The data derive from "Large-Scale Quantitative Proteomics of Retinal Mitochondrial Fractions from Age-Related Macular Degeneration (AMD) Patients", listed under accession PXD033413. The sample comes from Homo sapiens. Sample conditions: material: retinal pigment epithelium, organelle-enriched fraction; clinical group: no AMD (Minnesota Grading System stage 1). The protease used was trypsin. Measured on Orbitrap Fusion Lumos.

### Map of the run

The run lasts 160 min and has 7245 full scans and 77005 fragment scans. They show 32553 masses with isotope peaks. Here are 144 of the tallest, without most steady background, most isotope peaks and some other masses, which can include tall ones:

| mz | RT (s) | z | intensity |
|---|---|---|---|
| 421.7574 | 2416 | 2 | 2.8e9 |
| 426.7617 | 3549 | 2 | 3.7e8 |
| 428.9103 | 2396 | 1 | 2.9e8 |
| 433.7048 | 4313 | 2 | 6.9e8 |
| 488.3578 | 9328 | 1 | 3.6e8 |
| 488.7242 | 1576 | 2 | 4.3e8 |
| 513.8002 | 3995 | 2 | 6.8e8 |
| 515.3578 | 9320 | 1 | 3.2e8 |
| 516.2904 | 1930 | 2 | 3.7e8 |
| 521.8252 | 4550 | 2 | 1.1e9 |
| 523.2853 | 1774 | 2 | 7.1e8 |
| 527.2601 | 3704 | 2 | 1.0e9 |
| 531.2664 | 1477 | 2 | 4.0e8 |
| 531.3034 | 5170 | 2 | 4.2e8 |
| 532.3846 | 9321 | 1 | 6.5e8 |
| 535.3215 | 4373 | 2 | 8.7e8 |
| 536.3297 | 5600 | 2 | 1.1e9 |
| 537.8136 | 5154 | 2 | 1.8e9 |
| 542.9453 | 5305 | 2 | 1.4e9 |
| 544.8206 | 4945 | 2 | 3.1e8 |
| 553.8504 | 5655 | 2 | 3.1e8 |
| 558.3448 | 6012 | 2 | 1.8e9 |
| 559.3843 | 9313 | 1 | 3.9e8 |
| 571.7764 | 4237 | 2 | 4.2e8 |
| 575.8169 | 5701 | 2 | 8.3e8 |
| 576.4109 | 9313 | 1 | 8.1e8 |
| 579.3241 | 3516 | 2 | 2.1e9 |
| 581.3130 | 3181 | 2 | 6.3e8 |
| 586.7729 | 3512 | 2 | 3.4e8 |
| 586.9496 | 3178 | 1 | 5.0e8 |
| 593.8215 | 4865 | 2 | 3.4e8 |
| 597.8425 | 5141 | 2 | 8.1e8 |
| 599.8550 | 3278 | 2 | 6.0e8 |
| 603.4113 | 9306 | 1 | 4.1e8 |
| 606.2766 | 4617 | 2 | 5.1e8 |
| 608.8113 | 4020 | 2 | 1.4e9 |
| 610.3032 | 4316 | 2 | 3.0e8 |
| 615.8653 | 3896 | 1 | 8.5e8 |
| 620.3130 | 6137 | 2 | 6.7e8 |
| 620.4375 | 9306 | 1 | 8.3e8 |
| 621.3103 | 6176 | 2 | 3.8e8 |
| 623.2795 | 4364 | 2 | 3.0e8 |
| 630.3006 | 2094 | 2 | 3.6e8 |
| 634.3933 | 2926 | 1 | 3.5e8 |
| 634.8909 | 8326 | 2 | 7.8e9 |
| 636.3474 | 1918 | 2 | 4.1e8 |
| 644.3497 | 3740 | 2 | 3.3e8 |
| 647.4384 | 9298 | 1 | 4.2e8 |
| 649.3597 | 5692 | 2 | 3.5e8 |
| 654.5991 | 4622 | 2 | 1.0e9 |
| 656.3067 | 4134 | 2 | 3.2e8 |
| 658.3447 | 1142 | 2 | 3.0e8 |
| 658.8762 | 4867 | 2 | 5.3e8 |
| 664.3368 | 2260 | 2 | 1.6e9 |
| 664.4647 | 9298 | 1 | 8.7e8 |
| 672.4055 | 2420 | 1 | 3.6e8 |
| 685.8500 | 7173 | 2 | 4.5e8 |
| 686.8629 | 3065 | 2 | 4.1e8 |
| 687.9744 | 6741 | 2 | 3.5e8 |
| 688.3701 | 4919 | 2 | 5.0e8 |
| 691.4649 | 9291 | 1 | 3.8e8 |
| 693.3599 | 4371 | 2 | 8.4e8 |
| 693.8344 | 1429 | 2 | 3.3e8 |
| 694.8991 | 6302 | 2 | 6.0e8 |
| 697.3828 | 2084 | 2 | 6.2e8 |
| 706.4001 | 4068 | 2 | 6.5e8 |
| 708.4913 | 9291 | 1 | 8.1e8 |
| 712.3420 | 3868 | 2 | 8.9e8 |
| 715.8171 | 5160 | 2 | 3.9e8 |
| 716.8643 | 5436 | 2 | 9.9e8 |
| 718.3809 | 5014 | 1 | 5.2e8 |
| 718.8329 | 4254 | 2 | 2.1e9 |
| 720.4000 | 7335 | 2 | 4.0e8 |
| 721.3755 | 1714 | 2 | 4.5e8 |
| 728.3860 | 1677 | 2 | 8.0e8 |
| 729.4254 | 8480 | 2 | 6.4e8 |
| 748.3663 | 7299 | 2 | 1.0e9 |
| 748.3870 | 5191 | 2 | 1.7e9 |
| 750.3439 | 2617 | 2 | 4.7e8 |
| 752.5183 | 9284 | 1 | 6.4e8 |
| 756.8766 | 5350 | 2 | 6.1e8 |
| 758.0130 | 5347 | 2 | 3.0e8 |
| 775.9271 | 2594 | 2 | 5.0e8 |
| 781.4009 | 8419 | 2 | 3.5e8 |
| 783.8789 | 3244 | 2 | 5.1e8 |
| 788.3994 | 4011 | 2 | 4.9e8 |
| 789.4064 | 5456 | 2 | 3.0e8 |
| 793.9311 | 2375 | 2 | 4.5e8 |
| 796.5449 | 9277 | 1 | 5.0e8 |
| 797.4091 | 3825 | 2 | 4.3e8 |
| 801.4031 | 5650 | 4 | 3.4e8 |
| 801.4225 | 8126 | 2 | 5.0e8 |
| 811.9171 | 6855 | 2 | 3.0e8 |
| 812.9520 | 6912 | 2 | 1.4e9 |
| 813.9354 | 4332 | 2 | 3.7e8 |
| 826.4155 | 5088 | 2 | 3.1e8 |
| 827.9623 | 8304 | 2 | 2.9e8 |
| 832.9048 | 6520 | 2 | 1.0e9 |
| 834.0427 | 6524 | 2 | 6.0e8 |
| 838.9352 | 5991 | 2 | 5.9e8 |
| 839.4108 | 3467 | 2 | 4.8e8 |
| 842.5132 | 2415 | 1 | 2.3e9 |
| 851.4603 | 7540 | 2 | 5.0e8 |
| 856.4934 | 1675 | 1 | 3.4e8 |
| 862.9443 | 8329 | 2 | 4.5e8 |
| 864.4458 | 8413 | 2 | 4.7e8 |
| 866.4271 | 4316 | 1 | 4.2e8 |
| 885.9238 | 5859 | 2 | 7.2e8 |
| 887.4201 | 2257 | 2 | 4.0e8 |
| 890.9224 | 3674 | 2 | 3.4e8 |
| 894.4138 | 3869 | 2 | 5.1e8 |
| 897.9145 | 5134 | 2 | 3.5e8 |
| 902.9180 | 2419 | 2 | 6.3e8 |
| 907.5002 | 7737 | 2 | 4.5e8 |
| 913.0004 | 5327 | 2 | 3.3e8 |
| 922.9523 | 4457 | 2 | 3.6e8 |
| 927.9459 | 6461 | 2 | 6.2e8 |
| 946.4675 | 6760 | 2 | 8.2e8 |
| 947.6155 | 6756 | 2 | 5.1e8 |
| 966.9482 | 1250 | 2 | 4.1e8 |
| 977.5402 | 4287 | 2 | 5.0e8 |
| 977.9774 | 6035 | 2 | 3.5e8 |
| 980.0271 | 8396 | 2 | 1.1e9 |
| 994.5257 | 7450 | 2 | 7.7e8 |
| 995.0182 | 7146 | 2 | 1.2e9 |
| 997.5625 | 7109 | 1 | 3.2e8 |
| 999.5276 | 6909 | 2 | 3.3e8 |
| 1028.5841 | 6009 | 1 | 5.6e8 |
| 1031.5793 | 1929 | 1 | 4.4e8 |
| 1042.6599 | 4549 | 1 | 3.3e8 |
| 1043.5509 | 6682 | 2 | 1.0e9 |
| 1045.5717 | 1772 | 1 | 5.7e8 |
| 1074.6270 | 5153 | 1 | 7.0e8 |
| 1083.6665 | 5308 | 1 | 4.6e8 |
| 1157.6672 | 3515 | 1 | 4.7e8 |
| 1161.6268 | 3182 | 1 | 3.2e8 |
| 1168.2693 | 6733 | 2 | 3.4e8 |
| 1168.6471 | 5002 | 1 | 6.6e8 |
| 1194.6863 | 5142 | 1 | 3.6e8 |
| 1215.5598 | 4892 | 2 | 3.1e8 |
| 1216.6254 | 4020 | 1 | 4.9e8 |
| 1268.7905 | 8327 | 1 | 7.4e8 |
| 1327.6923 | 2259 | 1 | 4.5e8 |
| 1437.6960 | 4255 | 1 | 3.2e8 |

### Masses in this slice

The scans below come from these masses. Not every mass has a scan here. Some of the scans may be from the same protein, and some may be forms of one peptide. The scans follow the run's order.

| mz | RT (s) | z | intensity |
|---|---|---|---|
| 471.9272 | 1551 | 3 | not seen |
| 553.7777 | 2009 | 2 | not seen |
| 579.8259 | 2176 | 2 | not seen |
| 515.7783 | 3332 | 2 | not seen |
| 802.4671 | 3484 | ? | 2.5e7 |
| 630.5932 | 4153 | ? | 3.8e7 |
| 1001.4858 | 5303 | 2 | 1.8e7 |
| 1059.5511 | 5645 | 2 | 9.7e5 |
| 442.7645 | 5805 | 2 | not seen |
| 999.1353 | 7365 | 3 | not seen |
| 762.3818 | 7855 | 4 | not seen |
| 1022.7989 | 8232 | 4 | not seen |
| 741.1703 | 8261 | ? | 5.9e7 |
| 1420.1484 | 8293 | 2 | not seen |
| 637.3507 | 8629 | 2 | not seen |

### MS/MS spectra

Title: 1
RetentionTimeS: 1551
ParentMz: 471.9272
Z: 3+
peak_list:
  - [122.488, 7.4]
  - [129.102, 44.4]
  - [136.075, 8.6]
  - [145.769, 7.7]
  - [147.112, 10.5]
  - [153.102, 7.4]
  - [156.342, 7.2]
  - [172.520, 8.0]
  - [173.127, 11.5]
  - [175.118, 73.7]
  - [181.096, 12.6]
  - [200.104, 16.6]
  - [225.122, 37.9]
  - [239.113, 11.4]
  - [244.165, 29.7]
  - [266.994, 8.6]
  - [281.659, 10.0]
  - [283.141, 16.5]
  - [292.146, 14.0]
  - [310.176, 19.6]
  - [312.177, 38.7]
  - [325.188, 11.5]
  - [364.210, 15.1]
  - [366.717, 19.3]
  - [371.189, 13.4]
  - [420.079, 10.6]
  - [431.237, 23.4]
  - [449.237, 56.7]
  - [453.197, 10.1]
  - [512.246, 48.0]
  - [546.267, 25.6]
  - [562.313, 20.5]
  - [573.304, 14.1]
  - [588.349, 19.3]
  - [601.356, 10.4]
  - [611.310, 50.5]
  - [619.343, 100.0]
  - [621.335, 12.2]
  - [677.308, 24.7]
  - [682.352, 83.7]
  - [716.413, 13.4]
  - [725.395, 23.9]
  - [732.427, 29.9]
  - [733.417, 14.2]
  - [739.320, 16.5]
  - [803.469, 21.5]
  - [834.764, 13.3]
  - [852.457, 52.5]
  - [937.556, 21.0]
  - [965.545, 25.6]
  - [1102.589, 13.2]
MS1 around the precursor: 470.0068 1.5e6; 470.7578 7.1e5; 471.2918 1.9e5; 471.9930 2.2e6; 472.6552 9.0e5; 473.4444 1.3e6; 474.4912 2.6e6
Ranking:
1. RPEEVALGLHHR (firm)
Protein: Mitochondrial potassium channel (CCDC51, Q96ER9)
Peaks accounted for: {"175.12": "y1", "225.12": "y3^2", "310.18": "y5^2", "312.18": "y2", "366.72": "y6^2", "449.24": "y3", "512.25": "b4", "611.31": "b5", "619.34": "y5", "682.35": "b6", "732.43": "y6", "803.47": "y7", "852.46": "b8", "965.55": "b9", "1102.59": "b10"}

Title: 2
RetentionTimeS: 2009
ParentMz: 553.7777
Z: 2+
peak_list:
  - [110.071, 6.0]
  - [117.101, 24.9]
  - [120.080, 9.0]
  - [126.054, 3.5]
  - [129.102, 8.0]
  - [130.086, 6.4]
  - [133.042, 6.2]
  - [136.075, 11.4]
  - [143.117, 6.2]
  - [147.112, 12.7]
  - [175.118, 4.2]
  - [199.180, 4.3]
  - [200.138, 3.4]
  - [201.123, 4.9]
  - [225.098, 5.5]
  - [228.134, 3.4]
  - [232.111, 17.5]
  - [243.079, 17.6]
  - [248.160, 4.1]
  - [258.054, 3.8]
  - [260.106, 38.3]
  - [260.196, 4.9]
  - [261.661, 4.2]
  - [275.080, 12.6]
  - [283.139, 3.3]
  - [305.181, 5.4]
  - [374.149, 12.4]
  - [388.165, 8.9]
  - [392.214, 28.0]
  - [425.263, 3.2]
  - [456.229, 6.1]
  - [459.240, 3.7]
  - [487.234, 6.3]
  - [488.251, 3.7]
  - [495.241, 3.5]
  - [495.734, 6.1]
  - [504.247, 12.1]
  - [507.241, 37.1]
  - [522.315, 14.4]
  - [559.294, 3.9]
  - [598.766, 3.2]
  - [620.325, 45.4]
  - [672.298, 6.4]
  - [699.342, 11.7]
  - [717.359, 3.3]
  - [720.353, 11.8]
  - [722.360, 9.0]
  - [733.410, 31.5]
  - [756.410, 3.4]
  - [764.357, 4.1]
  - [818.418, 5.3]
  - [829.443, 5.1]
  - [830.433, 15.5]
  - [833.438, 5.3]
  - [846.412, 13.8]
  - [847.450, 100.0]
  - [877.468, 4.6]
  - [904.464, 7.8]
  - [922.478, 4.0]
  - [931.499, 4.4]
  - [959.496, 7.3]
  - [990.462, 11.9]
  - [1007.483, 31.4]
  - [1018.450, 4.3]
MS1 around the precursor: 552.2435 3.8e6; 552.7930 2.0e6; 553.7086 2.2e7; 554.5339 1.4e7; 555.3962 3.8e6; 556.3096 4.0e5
Ranking:
1. VC[Carbamidomethyl]NLIDSGTK (firm)
Protein: Methylmalonate-semialdehyde/malonate-semialdehyde dehydrogenase [acylating], mitochondrial (ALDH6A1, Q02252)
Peaks accounted for: {"129.10": "y1-H2O", "130.09": "y1-NH3", "133.04": "immonium C(cam)", "147.11": "y1", "200.14": "int. NL-CO", "228.13": "int. NL", "232.11": "a2", "248.16": "y2", "260.11": "b2", "275.08": "int. C[Carbamidomethyl]N", "305.18": "y3", "374.15": "b3", "388.17": "int. C[Carbamidomethyl]NL", "392.21": "y4", "459.24": "a4", "487.23": "b4", "495.24": "y9-H2O^2", "495.73": "y9-NH3^2", "504.25": "y9^2", "507.24": "y5", "620.33": "y6", "733.41": "y7", "829.44": "y8-H2O", "830.43": "y8-NH3", "847.45": "y8", "990.46": "y9-NH3", "1007.48": "y9"}

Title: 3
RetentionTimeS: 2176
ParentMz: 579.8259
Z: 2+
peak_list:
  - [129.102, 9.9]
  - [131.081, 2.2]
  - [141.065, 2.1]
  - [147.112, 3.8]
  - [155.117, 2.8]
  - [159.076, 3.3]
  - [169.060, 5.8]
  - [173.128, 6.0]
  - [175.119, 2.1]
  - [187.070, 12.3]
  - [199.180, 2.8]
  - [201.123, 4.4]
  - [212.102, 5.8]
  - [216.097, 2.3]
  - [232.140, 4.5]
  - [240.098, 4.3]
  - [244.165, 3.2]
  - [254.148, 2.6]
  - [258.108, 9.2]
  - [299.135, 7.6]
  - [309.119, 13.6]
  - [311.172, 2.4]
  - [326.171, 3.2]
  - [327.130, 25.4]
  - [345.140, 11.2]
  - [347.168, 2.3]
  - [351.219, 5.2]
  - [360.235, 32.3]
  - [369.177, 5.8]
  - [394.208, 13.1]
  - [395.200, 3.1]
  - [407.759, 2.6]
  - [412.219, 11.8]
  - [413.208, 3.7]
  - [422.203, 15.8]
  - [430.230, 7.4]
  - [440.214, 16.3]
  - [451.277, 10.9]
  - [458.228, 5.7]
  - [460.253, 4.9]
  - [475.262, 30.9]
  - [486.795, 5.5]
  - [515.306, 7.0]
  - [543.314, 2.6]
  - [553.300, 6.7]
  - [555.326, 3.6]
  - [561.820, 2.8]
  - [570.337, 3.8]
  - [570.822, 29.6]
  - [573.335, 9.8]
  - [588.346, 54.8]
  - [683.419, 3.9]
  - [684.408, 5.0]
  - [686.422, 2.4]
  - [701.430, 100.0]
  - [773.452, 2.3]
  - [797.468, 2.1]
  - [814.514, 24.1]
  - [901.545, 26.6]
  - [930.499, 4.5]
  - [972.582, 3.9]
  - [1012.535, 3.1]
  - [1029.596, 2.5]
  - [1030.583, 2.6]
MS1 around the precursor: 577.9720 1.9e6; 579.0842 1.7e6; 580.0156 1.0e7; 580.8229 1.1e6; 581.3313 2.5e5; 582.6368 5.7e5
Ranking:
1. EGASILLDGRK (firm)
Protein: Methylmalonate-semialdehyde/malonate-semialdehyde dehydrogenase [acylating], mitochondrial (ALDH6A1, Q02252)
Peaks accounted for: {"129.10": "y1-H2O", "147.11": "y1", "159.08": "a2", "169.06": "b2-H2O", "173.13": "int. SI-CO", "187.07": "b2", "201.12": "int. SI", "216.10": "int. GAS", "240.10": "b3-H2O", "258.11": "b3", "327.13": "b4-H2O", "345.14": "b4", "351.22": "y6^2", "360.24": "y3", "407.76": "y7^2", "430.23": "a5", "440.21": "b5-H2O", "451.28": "y8^2", "458.23": "b5", "475.26": "y4", "486.80": "y9^2", "515.31": "y10^2", "553.30": "b6-H2O", "570.34": "y5-H2O", "570.82": "parent-H2O^2", "588.35": "y5", "683.42": "y6-H2O", "684.41": "y6-NH3", "701.43": "y6", "814.51": "y7", "901.55": "y8", "972.58": "y9", "1012.54": "b10", "1029.60": "y10"}

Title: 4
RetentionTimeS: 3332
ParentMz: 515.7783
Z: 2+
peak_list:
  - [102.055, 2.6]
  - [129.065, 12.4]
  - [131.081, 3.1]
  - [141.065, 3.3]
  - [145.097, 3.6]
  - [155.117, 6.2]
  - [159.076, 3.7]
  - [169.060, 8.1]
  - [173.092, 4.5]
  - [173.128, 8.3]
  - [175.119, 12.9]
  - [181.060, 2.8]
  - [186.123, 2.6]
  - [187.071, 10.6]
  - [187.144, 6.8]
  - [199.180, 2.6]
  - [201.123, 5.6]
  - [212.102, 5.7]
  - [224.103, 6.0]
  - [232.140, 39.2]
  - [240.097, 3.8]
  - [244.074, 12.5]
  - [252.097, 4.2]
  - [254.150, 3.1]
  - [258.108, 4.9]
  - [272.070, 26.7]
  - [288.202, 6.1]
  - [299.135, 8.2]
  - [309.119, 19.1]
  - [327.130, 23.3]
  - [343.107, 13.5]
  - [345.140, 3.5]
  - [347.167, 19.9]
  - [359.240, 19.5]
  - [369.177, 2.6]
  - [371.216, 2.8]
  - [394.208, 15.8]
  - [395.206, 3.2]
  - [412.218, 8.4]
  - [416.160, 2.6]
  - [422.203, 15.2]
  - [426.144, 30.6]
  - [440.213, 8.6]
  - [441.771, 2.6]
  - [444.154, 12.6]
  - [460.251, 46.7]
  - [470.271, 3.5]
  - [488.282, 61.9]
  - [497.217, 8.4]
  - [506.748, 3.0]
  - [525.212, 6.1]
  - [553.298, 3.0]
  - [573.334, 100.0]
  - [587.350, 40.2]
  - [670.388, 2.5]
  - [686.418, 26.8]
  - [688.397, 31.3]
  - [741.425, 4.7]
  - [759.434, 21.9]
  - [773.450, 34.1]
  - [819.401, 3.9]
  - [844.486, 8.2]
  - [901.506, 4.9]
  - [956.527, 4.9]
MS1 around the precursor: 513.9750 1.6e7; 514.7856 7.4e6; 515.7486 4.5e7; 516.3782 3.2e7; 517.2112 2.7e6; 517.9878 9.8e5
Against scan 3, the neutral mass is about 128.10 Da lighter. Shared peaks include scan 3's b2, b3 and b4. Moved by the same mass: scan 3's y3 to 232.14 (y2 here), y4 to 347.17 (y3 here), y5 to 460.25 (y4 here), y6 to 573.33 (y5 here), y7 to 686.42 (y6 here).
Ranking:
1. EGASILLDGR (firm)
Protein: Methylmalonate-semialdehyde/malonate-semialdehyde dehydrogenase [acylating], mitochondrial (ALDH6A1, Q02252)
Peaks accounted for: {"102.06": "a1", "129.07": "int. GA", "159.08": "a2", "169.06": "b2-H2O", "173.13": "int. SI-CO", "175.12": "y1", "187.07": "b2", "201.12": "int. SI", "232.14": "y2", "240.10": "b3-H2O", "258.11": "b3", "327.13": "b4-H2O", "345.14": "b4", "347.17": "y3", "440.21": "b5-H2O", "460.25": "y4", "553.30": "b6-H2O", "573.33": "y5", "686.42": "y6", "773.45": "y7", "844.49": "y8", "901.51": "y9"}

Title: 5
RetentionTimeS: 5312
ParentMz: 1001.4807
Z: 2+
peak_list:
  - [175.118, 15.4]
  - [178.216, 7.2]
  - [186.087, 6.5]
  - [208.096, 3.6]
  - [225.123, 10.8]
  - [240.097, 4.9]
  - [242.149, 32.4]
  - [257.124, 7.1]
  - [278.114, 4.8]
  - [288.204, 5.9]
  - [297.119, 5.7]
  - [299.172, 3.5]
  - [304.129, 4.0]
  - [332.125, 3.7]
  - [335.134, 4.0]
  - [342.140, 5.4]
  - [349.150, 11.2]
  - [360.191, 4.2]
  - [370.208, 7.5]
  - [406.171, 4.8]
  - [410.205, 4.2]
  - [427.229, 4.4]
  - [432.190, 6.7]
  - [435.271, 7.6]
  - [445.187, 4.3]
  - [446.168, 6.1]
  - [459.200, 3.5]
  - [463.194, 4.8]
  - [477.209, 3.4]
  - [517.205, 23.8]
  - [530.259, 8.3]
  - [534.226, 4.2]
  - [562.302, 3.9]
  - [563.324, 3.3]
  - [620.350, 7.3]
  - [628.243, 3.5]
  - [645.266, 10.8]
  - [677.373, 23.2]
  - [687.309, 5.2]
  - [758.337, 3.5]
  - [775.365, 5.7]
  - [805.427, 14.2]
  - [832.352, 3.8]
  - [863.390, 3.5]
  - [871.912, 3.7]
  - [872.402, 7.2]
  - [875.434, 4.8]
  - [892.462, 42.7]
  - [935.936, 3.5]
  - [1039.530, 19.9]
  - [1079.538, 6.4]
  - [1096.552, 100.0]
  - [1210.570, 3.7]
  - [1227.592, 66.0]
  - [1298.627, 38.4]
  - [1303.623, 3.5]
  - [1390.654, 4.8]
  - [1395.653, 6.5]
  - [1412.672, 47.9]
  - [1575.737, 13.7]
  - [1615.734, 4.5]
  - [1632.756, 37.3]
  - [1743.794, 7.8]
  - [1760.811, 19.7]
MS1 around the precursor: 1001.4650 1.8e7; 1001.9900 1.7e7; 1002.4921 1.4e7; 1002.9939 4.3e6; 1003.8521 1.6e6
Ranking:
1. LQQGYNAMGFSQGGQFLR (firm)
Protein: Palmitoyl-protein thioesterase 1 (PPT1, P50897)
Peaks accounted for: {"175.12": "y1", "186.09": "int. QG", "225.12": "b2-NH3", "242.15": "b2", "257.12": "int. QQ", "278.11": "int. YN", "288.20": "y2", "335.13": "int. GYN", "349.15": "int. QGY", "370.21": "b3", "406.17": "int. GYNA", "410.21": "b4-NH3", "427.23": "b4", "435.27": "y3", "463.19": "int. QGYN", "477.21": "int. QQGY", "563.32": "y4", "620.35": "y5", "677.37": "y6", "687.31": "b6-NH3", "775.37": "b7", "805.43": "y7", "871.91": "y16-H2O^2", "872.40": "y16-NH3^2", "875.43": "y8-NH3", "892.46": "y8", "935.94": "y17-H2O^2", "1039.53": "y9", "1096.55": "y10", "1210.57": "y11-NH3", "1227.59": "y11", "1298.63": "y12", "1395.65": "y13-NH3", "1412.67": "y13", "1575.74": "y14", "1615.73": "y15-NH3", "1632.76": "y15", "1743.79": "y16-NH3", "1760.81": "y16"}

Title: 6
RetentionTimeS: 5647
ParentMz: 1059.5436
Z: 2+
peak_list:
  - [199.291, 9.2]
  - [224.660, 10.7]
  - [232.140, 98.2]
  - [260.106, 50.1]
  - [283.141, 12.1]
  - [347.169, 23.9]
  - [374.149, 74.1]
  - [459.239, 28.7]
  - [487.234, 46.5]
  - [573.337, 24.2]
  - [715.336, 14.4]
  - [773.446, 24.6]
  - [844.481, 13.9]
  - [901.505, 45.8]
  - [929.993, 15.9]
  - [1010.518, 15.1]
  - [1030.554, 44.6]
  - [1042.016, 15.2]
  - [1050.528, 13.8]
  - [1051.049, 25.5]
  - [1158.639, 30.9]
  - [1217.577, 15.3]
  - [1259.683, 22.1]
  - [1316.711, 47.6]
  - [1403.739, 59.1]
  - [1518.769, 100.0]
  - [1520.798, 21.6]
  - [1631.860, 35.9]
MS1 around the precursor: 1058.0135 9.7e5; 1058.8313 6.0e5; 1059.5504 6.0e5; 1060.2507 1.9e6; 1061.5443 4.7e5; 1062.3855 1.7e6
Against scan 2, this peptide measures about 1011.53 Da heavier. Shared peaks include that scan's b2, b3 and b4. Shifted by that mass: scan 2's y1 to 1158.64 (y11 here), y2 to 1259.68 (y12 here), y3 to 1316.71 (y13 here), y4 to 1403.74 (y14 here), y5 to 1518.77 (y15 here).
Ranking:
1. VC[Carbamidomethyl]NLIDSGTKEGASILLDGR (firm)
Protein: Methylmalonate-semialdehyde/malonate-semialdehyde dehydrogenase [acylating], mitochondrial (ALDH6A1, Q02252)
Peaks accounted for: {"232.14": "y2", "260.11": "b2", "347.17": "y3", "374.15": "b3", "459.24": "a4", "487.23": "b4", "573.34": "y5", "715.34": "b6", "773.45": "y7", "844.48": "y8", "901.51": "y9", "929.99": "y18^2", "1030.55": "y10", "1050.53": "parent-H2O^2", "1051.05": "parent-NH3^2", "1158.64": "y11", "1217.58": "b11", "1259.68": "y12", "1316.71": "y13", "1403.74": "y14", "1518.77": "y15", "1631.86": "y16"}

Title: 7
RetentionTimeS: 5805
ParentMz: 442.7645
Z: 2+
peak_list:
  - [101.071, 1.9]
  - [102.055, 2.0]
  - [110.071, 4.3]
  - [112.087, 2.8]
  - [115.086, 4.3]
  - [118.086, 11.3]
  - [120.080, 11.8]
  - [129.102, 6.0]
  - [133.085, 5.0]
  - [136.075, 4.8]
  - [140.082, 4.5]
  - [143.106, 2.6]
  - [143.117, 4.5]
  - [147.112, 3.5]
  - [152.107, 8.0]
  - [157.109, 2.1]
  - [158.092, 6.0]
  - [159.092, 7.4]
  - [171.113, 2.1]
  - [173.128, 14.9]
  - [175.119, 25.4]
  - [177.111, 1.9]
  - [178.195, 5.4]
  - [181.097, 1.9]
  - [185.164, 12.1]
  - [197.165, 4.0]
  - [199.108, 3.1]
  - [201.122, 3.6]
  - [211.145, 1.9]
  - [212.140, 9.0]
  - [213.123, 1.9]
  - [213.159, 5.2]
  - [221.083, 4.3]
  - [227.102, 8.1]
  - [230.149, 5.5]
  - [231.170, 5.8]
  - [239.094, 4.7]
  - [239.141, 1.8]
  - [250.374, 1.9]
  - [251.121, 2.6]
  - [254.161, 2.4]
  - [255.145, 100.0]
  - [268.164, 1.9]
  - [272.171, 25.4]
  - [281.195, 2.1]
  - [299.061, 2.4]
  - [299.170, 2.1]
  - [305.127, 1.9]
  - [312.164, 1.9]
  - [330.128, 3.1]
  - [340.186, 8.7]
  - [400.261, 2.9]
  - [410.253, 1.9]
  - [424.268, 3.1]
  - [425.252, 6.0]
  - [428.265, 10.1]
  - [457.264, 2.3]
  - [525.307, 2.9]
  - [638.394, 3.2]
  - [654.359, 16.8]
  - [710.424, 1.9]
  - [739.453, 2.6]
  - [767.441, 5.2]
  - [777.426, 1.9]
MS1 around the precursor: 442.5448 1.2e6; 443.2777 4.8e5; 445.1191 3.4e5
Ranking: unknown

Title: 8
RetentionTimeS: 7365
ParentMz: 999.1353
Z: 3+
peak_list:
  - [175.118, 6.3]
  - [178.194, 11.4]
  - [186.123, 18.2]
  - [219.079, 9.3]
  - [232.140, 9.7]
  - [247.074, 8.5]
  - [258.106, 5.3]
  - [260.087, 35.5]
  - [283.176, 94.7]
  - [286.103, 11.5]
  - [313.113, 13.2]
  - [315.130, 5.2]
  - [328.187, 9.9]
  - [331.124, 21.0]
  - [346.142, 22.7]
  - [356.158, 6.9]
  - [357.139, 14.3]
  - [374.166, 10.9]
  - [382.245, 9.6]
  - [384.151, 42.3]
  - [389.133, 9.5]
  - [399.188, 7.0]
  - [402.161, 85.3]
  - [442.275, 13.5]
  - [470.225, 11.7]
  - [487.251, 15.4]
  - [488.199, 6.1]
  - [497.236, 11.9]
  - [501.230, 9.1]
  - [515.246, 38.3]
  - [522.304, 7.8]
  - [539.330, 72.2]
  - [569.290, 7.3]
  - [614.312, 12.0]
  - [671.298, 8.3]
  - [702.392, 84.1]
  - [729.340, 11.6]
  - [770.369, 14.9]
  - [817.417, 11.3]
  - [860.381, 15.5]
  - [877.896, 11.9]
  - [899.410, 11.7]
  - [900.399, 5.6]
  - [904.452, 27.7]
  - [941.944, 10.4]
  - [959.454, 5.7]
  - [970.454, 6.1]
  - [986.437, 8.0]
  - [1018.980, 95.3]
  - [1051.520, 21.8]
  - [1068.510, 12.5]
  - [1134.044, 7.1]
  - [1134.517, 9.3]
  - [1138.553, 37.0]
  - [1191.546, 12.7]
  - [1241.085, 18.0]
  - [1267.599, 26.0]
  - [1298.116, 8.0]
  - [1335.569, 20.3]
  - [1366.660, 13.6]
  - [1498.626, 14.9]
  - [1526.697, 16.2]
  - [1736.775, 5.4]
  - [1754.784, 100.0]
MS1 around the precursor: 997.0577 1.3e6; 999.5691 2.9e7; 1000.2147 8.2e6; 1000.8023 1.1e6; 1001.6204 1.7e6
Ranking:
1. SGDAAIVDMVPGKPMC[Carbamidomethyl]VESFSDYPPLGR (firm)
Protein: Elongation factor 1-alpha 1 (EEF1A1, P68104) (or a close relative)
Peaks accounted for: {"175.12": "y1", "186.12": "int. GK", "219.08": "int. DM-CO", "232.14": "y2", "247.07": "int. DM", "258.11": "int. DAA", "260.09": "b3", "283.18": "int. PGK", "313.11": "b4-H2O", "315.13": "int. GDAA", "328.19": "int. IVD", "331.12": "b4", "346.14": "int. VDM", "374.17": "a5", "382.25": "int. VPGK", "384.15": "b5-H2O", "389.13": "int. PMC[Carbamidomethyl]", "402.16": "b5", "442.28": "y4", "487.25": "a6", "488.20": "int. PMC[Carbamidomethyl]V", "497.24": "b6-H2O", "515.25": "b6", "522.30": "y5-NH3", "539.33": "y5", "614.31": "b7", "671.30": "int. PGKPMC[Carbamidomethyl]", "702.39": "y6", "729.34": "b8", "817.42": "y7", "860.38": "b9", "877.90": "y15^2", "904.45": "y8", "941.94": "y16^2", "959.45": "b10", "970.45": "y17^2", "1018.98": "y18^2", "1051.52": "y9", "1068.51": "y19^2", "1134.04": "y20^2", "1138.55": "y10", "1191.55": "y21^2", "1241.09": "y22^2", "1267.60": "y11", "1366.66": "y12", "1526.70": "y13", "1736.78": "y15-H2O", "1754.78": "y15"}

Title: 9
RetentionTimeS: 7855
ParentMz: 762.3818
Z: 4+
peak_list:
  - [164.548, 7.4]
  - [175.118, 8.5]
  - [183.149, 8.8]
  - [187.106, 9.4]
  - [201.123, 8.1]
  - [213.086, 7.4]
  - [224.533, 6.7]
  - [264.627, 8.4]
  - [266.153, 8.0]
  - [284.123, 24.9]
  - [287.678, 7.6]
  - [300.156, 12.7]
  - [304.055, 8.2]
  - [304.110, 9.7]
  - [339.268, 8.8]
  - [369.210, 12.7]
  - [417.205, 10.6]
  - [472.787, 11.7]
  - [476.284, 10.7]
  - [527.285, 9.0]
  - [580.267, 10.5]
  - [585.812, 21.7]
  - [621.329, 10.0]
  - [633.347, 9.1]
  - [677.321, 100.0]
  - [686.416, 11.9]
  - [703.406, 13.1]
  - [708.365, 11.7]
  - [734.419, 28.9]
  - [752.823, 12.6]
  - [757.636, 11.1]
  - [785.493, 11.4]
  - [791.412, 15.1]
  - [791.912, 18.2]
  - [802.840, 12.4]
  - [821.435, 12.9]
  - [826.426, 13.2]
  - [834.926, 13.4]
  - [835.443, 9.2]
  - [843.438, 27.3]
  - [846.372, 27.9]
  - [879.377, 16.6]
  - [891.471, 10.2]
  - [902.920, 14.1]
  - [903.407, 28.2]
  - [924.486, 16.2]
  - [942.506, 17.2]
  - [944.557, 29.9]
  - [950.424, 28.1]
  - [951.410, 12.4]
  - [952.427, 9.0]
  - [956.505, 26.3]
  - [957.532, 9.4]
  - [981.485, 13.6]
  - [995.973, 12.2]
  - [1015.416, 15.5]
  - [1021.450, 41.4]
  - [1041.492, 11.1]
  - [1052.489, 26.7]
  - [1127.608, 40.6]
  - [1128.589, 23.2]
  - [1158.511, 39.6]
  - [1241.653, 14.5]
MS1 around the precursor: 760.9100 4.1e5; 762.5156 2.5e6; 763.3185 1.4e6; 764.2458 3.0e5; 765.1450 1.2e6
Ranking:
1. PPAPLPLVIWHGMGDSC[Carbamidomethyl]C[Carbamidomethyl]NPLSMGAIKK (good)
Protein: Palmitoyl-protein thioesterase 1 (PPT1, P50897)
Peaks accounted for: {"266.15": "b3", "472.79": "y9^2", "476.28": "b5", "686.42": "b7", "734.42": "y7", "785.49": "b8", "791.41": "b15^2", "791.91": "b15^2 13C", "834.93": "b16^2", "944.56": "y9"}

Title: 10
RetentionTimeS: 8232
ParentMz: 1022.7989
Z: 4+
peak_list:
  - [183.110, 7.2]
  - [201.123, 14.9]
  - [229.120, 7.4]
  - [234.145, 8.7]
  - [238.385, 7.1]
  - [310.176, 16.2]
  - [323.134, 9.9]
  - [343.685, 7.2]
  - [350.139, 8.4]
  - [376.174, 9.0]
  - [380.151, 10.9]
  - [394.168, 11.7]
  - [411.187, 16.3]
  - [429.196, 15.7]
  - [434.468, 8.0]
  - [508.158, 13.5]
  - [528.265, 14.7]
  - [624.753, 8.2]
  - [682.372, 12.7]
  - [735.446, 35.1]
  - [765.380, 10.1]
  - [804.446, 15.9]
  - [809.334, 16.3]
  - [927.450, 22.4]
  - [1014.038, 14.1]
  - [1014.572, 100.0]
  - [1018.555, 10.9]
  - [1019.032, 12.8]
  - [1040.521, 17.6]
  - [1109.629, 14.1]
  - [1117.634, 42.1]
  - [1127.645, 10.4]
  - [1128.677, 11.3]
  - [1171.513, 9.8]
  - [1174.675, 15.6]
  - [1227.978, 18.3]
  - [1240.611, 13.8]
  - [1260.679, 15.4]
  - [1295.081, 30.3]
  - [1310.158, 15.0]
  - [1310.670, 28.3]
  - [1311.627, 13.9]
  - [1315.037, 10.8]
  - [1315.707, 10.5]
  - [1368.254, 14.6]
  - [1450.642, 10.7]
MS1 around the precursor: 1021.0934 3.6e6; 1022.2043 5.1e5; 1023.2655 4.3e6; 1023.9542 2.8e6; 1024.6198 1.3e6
Ranking: no peptide assigned

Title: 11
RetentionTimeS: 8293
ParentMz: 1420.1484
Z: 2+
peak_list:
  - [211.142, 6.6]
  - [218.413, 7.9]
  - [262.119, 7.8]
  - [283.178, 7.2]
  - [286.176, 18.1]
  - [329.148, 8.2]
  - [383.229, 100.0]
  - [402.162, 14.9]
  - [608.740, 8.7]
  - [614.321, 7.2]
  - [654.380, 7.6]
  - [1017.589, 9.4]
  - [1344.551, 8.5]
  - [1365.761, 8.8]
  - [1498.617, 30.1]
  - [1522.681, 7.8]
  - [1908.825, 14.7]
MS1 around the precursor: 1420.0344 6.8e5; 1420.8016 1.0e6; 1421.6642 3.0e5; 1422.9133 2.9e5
Compared with scan 8, this peptide measures about 156.10 Da lighter. Recurring here: that scan's b5 and b7. Shifted by that mass: that scan's y4 to 286.18 (y3 here), y5 to 383.23 (y4 here).
Ranking:
1. SGDAAIVDMVPGKPMC[Carbamidomethyl]VESFSDYPPLG (tentative)
Protein: Elongation factor 1-alpha 1 (EEF1A1, P68104) (or a close relative), if the peptide is right
Peaks accounted for: {"283.18": "int. PGK", "286.18": "y3", "383.23": "y4", "402.16": "b5", "614.32": "b7"}

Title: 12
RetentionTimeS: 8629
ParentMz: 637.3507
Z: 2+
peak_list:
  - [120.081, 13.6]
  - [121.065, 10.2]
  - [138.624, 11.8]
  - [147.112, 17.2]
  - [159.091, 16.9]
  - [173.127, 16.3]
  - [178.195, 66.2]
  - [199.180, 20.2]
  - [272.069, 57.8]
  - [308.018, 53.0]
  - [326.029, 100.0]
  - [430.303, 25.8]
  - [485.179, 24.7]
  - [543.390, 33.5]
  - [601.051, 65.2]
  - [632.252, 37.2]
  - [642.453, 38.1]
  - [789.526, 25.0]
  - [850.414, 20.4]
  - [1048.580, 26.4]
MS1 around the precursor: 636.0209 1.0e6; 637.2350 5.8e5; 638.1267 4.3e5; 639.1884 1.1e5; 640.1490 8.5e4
Ranking:
1. [Gln->pyro-Glu]-QC[Carbamidomethyl]VNFVIGLLK (firm)
Protein: Peroxisome biogenesis factor 2 (PEX2, P28328)
Peaks accounted for: {"120.08": "immonium F", "147.11": "y1", "272.07": "b2", "430.30": "y4", "485.18": "b4", "543.39": "y5", "632.25": "b5", "642.45": "y6", "789.53": "y7"}

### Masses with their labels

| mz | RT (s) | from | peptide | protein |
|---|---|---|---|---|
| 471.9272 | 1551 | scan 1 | RPEEVALGLHHR | CCDC51 |
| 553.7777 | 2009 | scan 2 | VC[Carbamidomethyl]NLIDSGTK | ALDH6A1 |
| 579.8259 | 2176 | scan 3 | EGASILLDGRK | ALDH6A1 |
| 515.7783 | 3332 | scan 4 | EGASILLDGR | ALDH6A1 |
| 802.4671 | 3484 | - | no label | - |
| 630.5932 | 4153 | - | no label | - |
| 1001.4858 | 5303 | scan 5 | LQQGYNAMGFSQGGQFLR | PPT1 |
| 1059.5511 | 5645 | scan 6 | VC[Carbamidomethyl]NLIDSGTKEGASILLDGR | ALDH6A1 |
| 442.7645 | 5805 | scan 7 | no label | - |
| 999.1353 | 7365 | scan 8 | SGDAAIVDMVPGKPMC[Carbamidomethyl]VESFSDYPPLGR | EEF1A1 (or a close relative) |
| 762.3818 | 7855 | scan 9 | PPAPLPLVIWHGMGDSC[Carbamidomethyl]C[Carbamidomethyl]NPLSMGAIKK | PPT1 |
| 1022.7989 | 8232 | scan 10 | no label | - |
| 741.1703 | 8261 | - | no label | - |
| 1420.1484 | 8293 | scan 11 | SGDAAIVDMVPGKPMC[Carbamidomethyl]VESFSDYPPLG (uncertain) | EEF1A1 (or a close relative), if the peptide is right |
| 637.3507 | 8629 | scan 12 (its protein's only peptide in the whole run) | [Gln->pyro-Glu]-QC[Carbamidomethyl]VNFVIGLLK | PEX2 (rests on one peptide) |

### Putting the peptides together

- Scans 2, 3, 4 and 6: 4 peptides of Methylmalonate-semialdehyde/malonate-semialdehyde dehydrogenase [acylating], mitochondrial (ALDH6A1, Q02252). These scans cover residues 367-387 of its 535 residues.
- Scans 5 and 9: 2 peptides of Palmitoyl-protein thioesterase 1 (PPT1, P50897). These scans cover residues 29-56 and 105-122 of its 306 residues.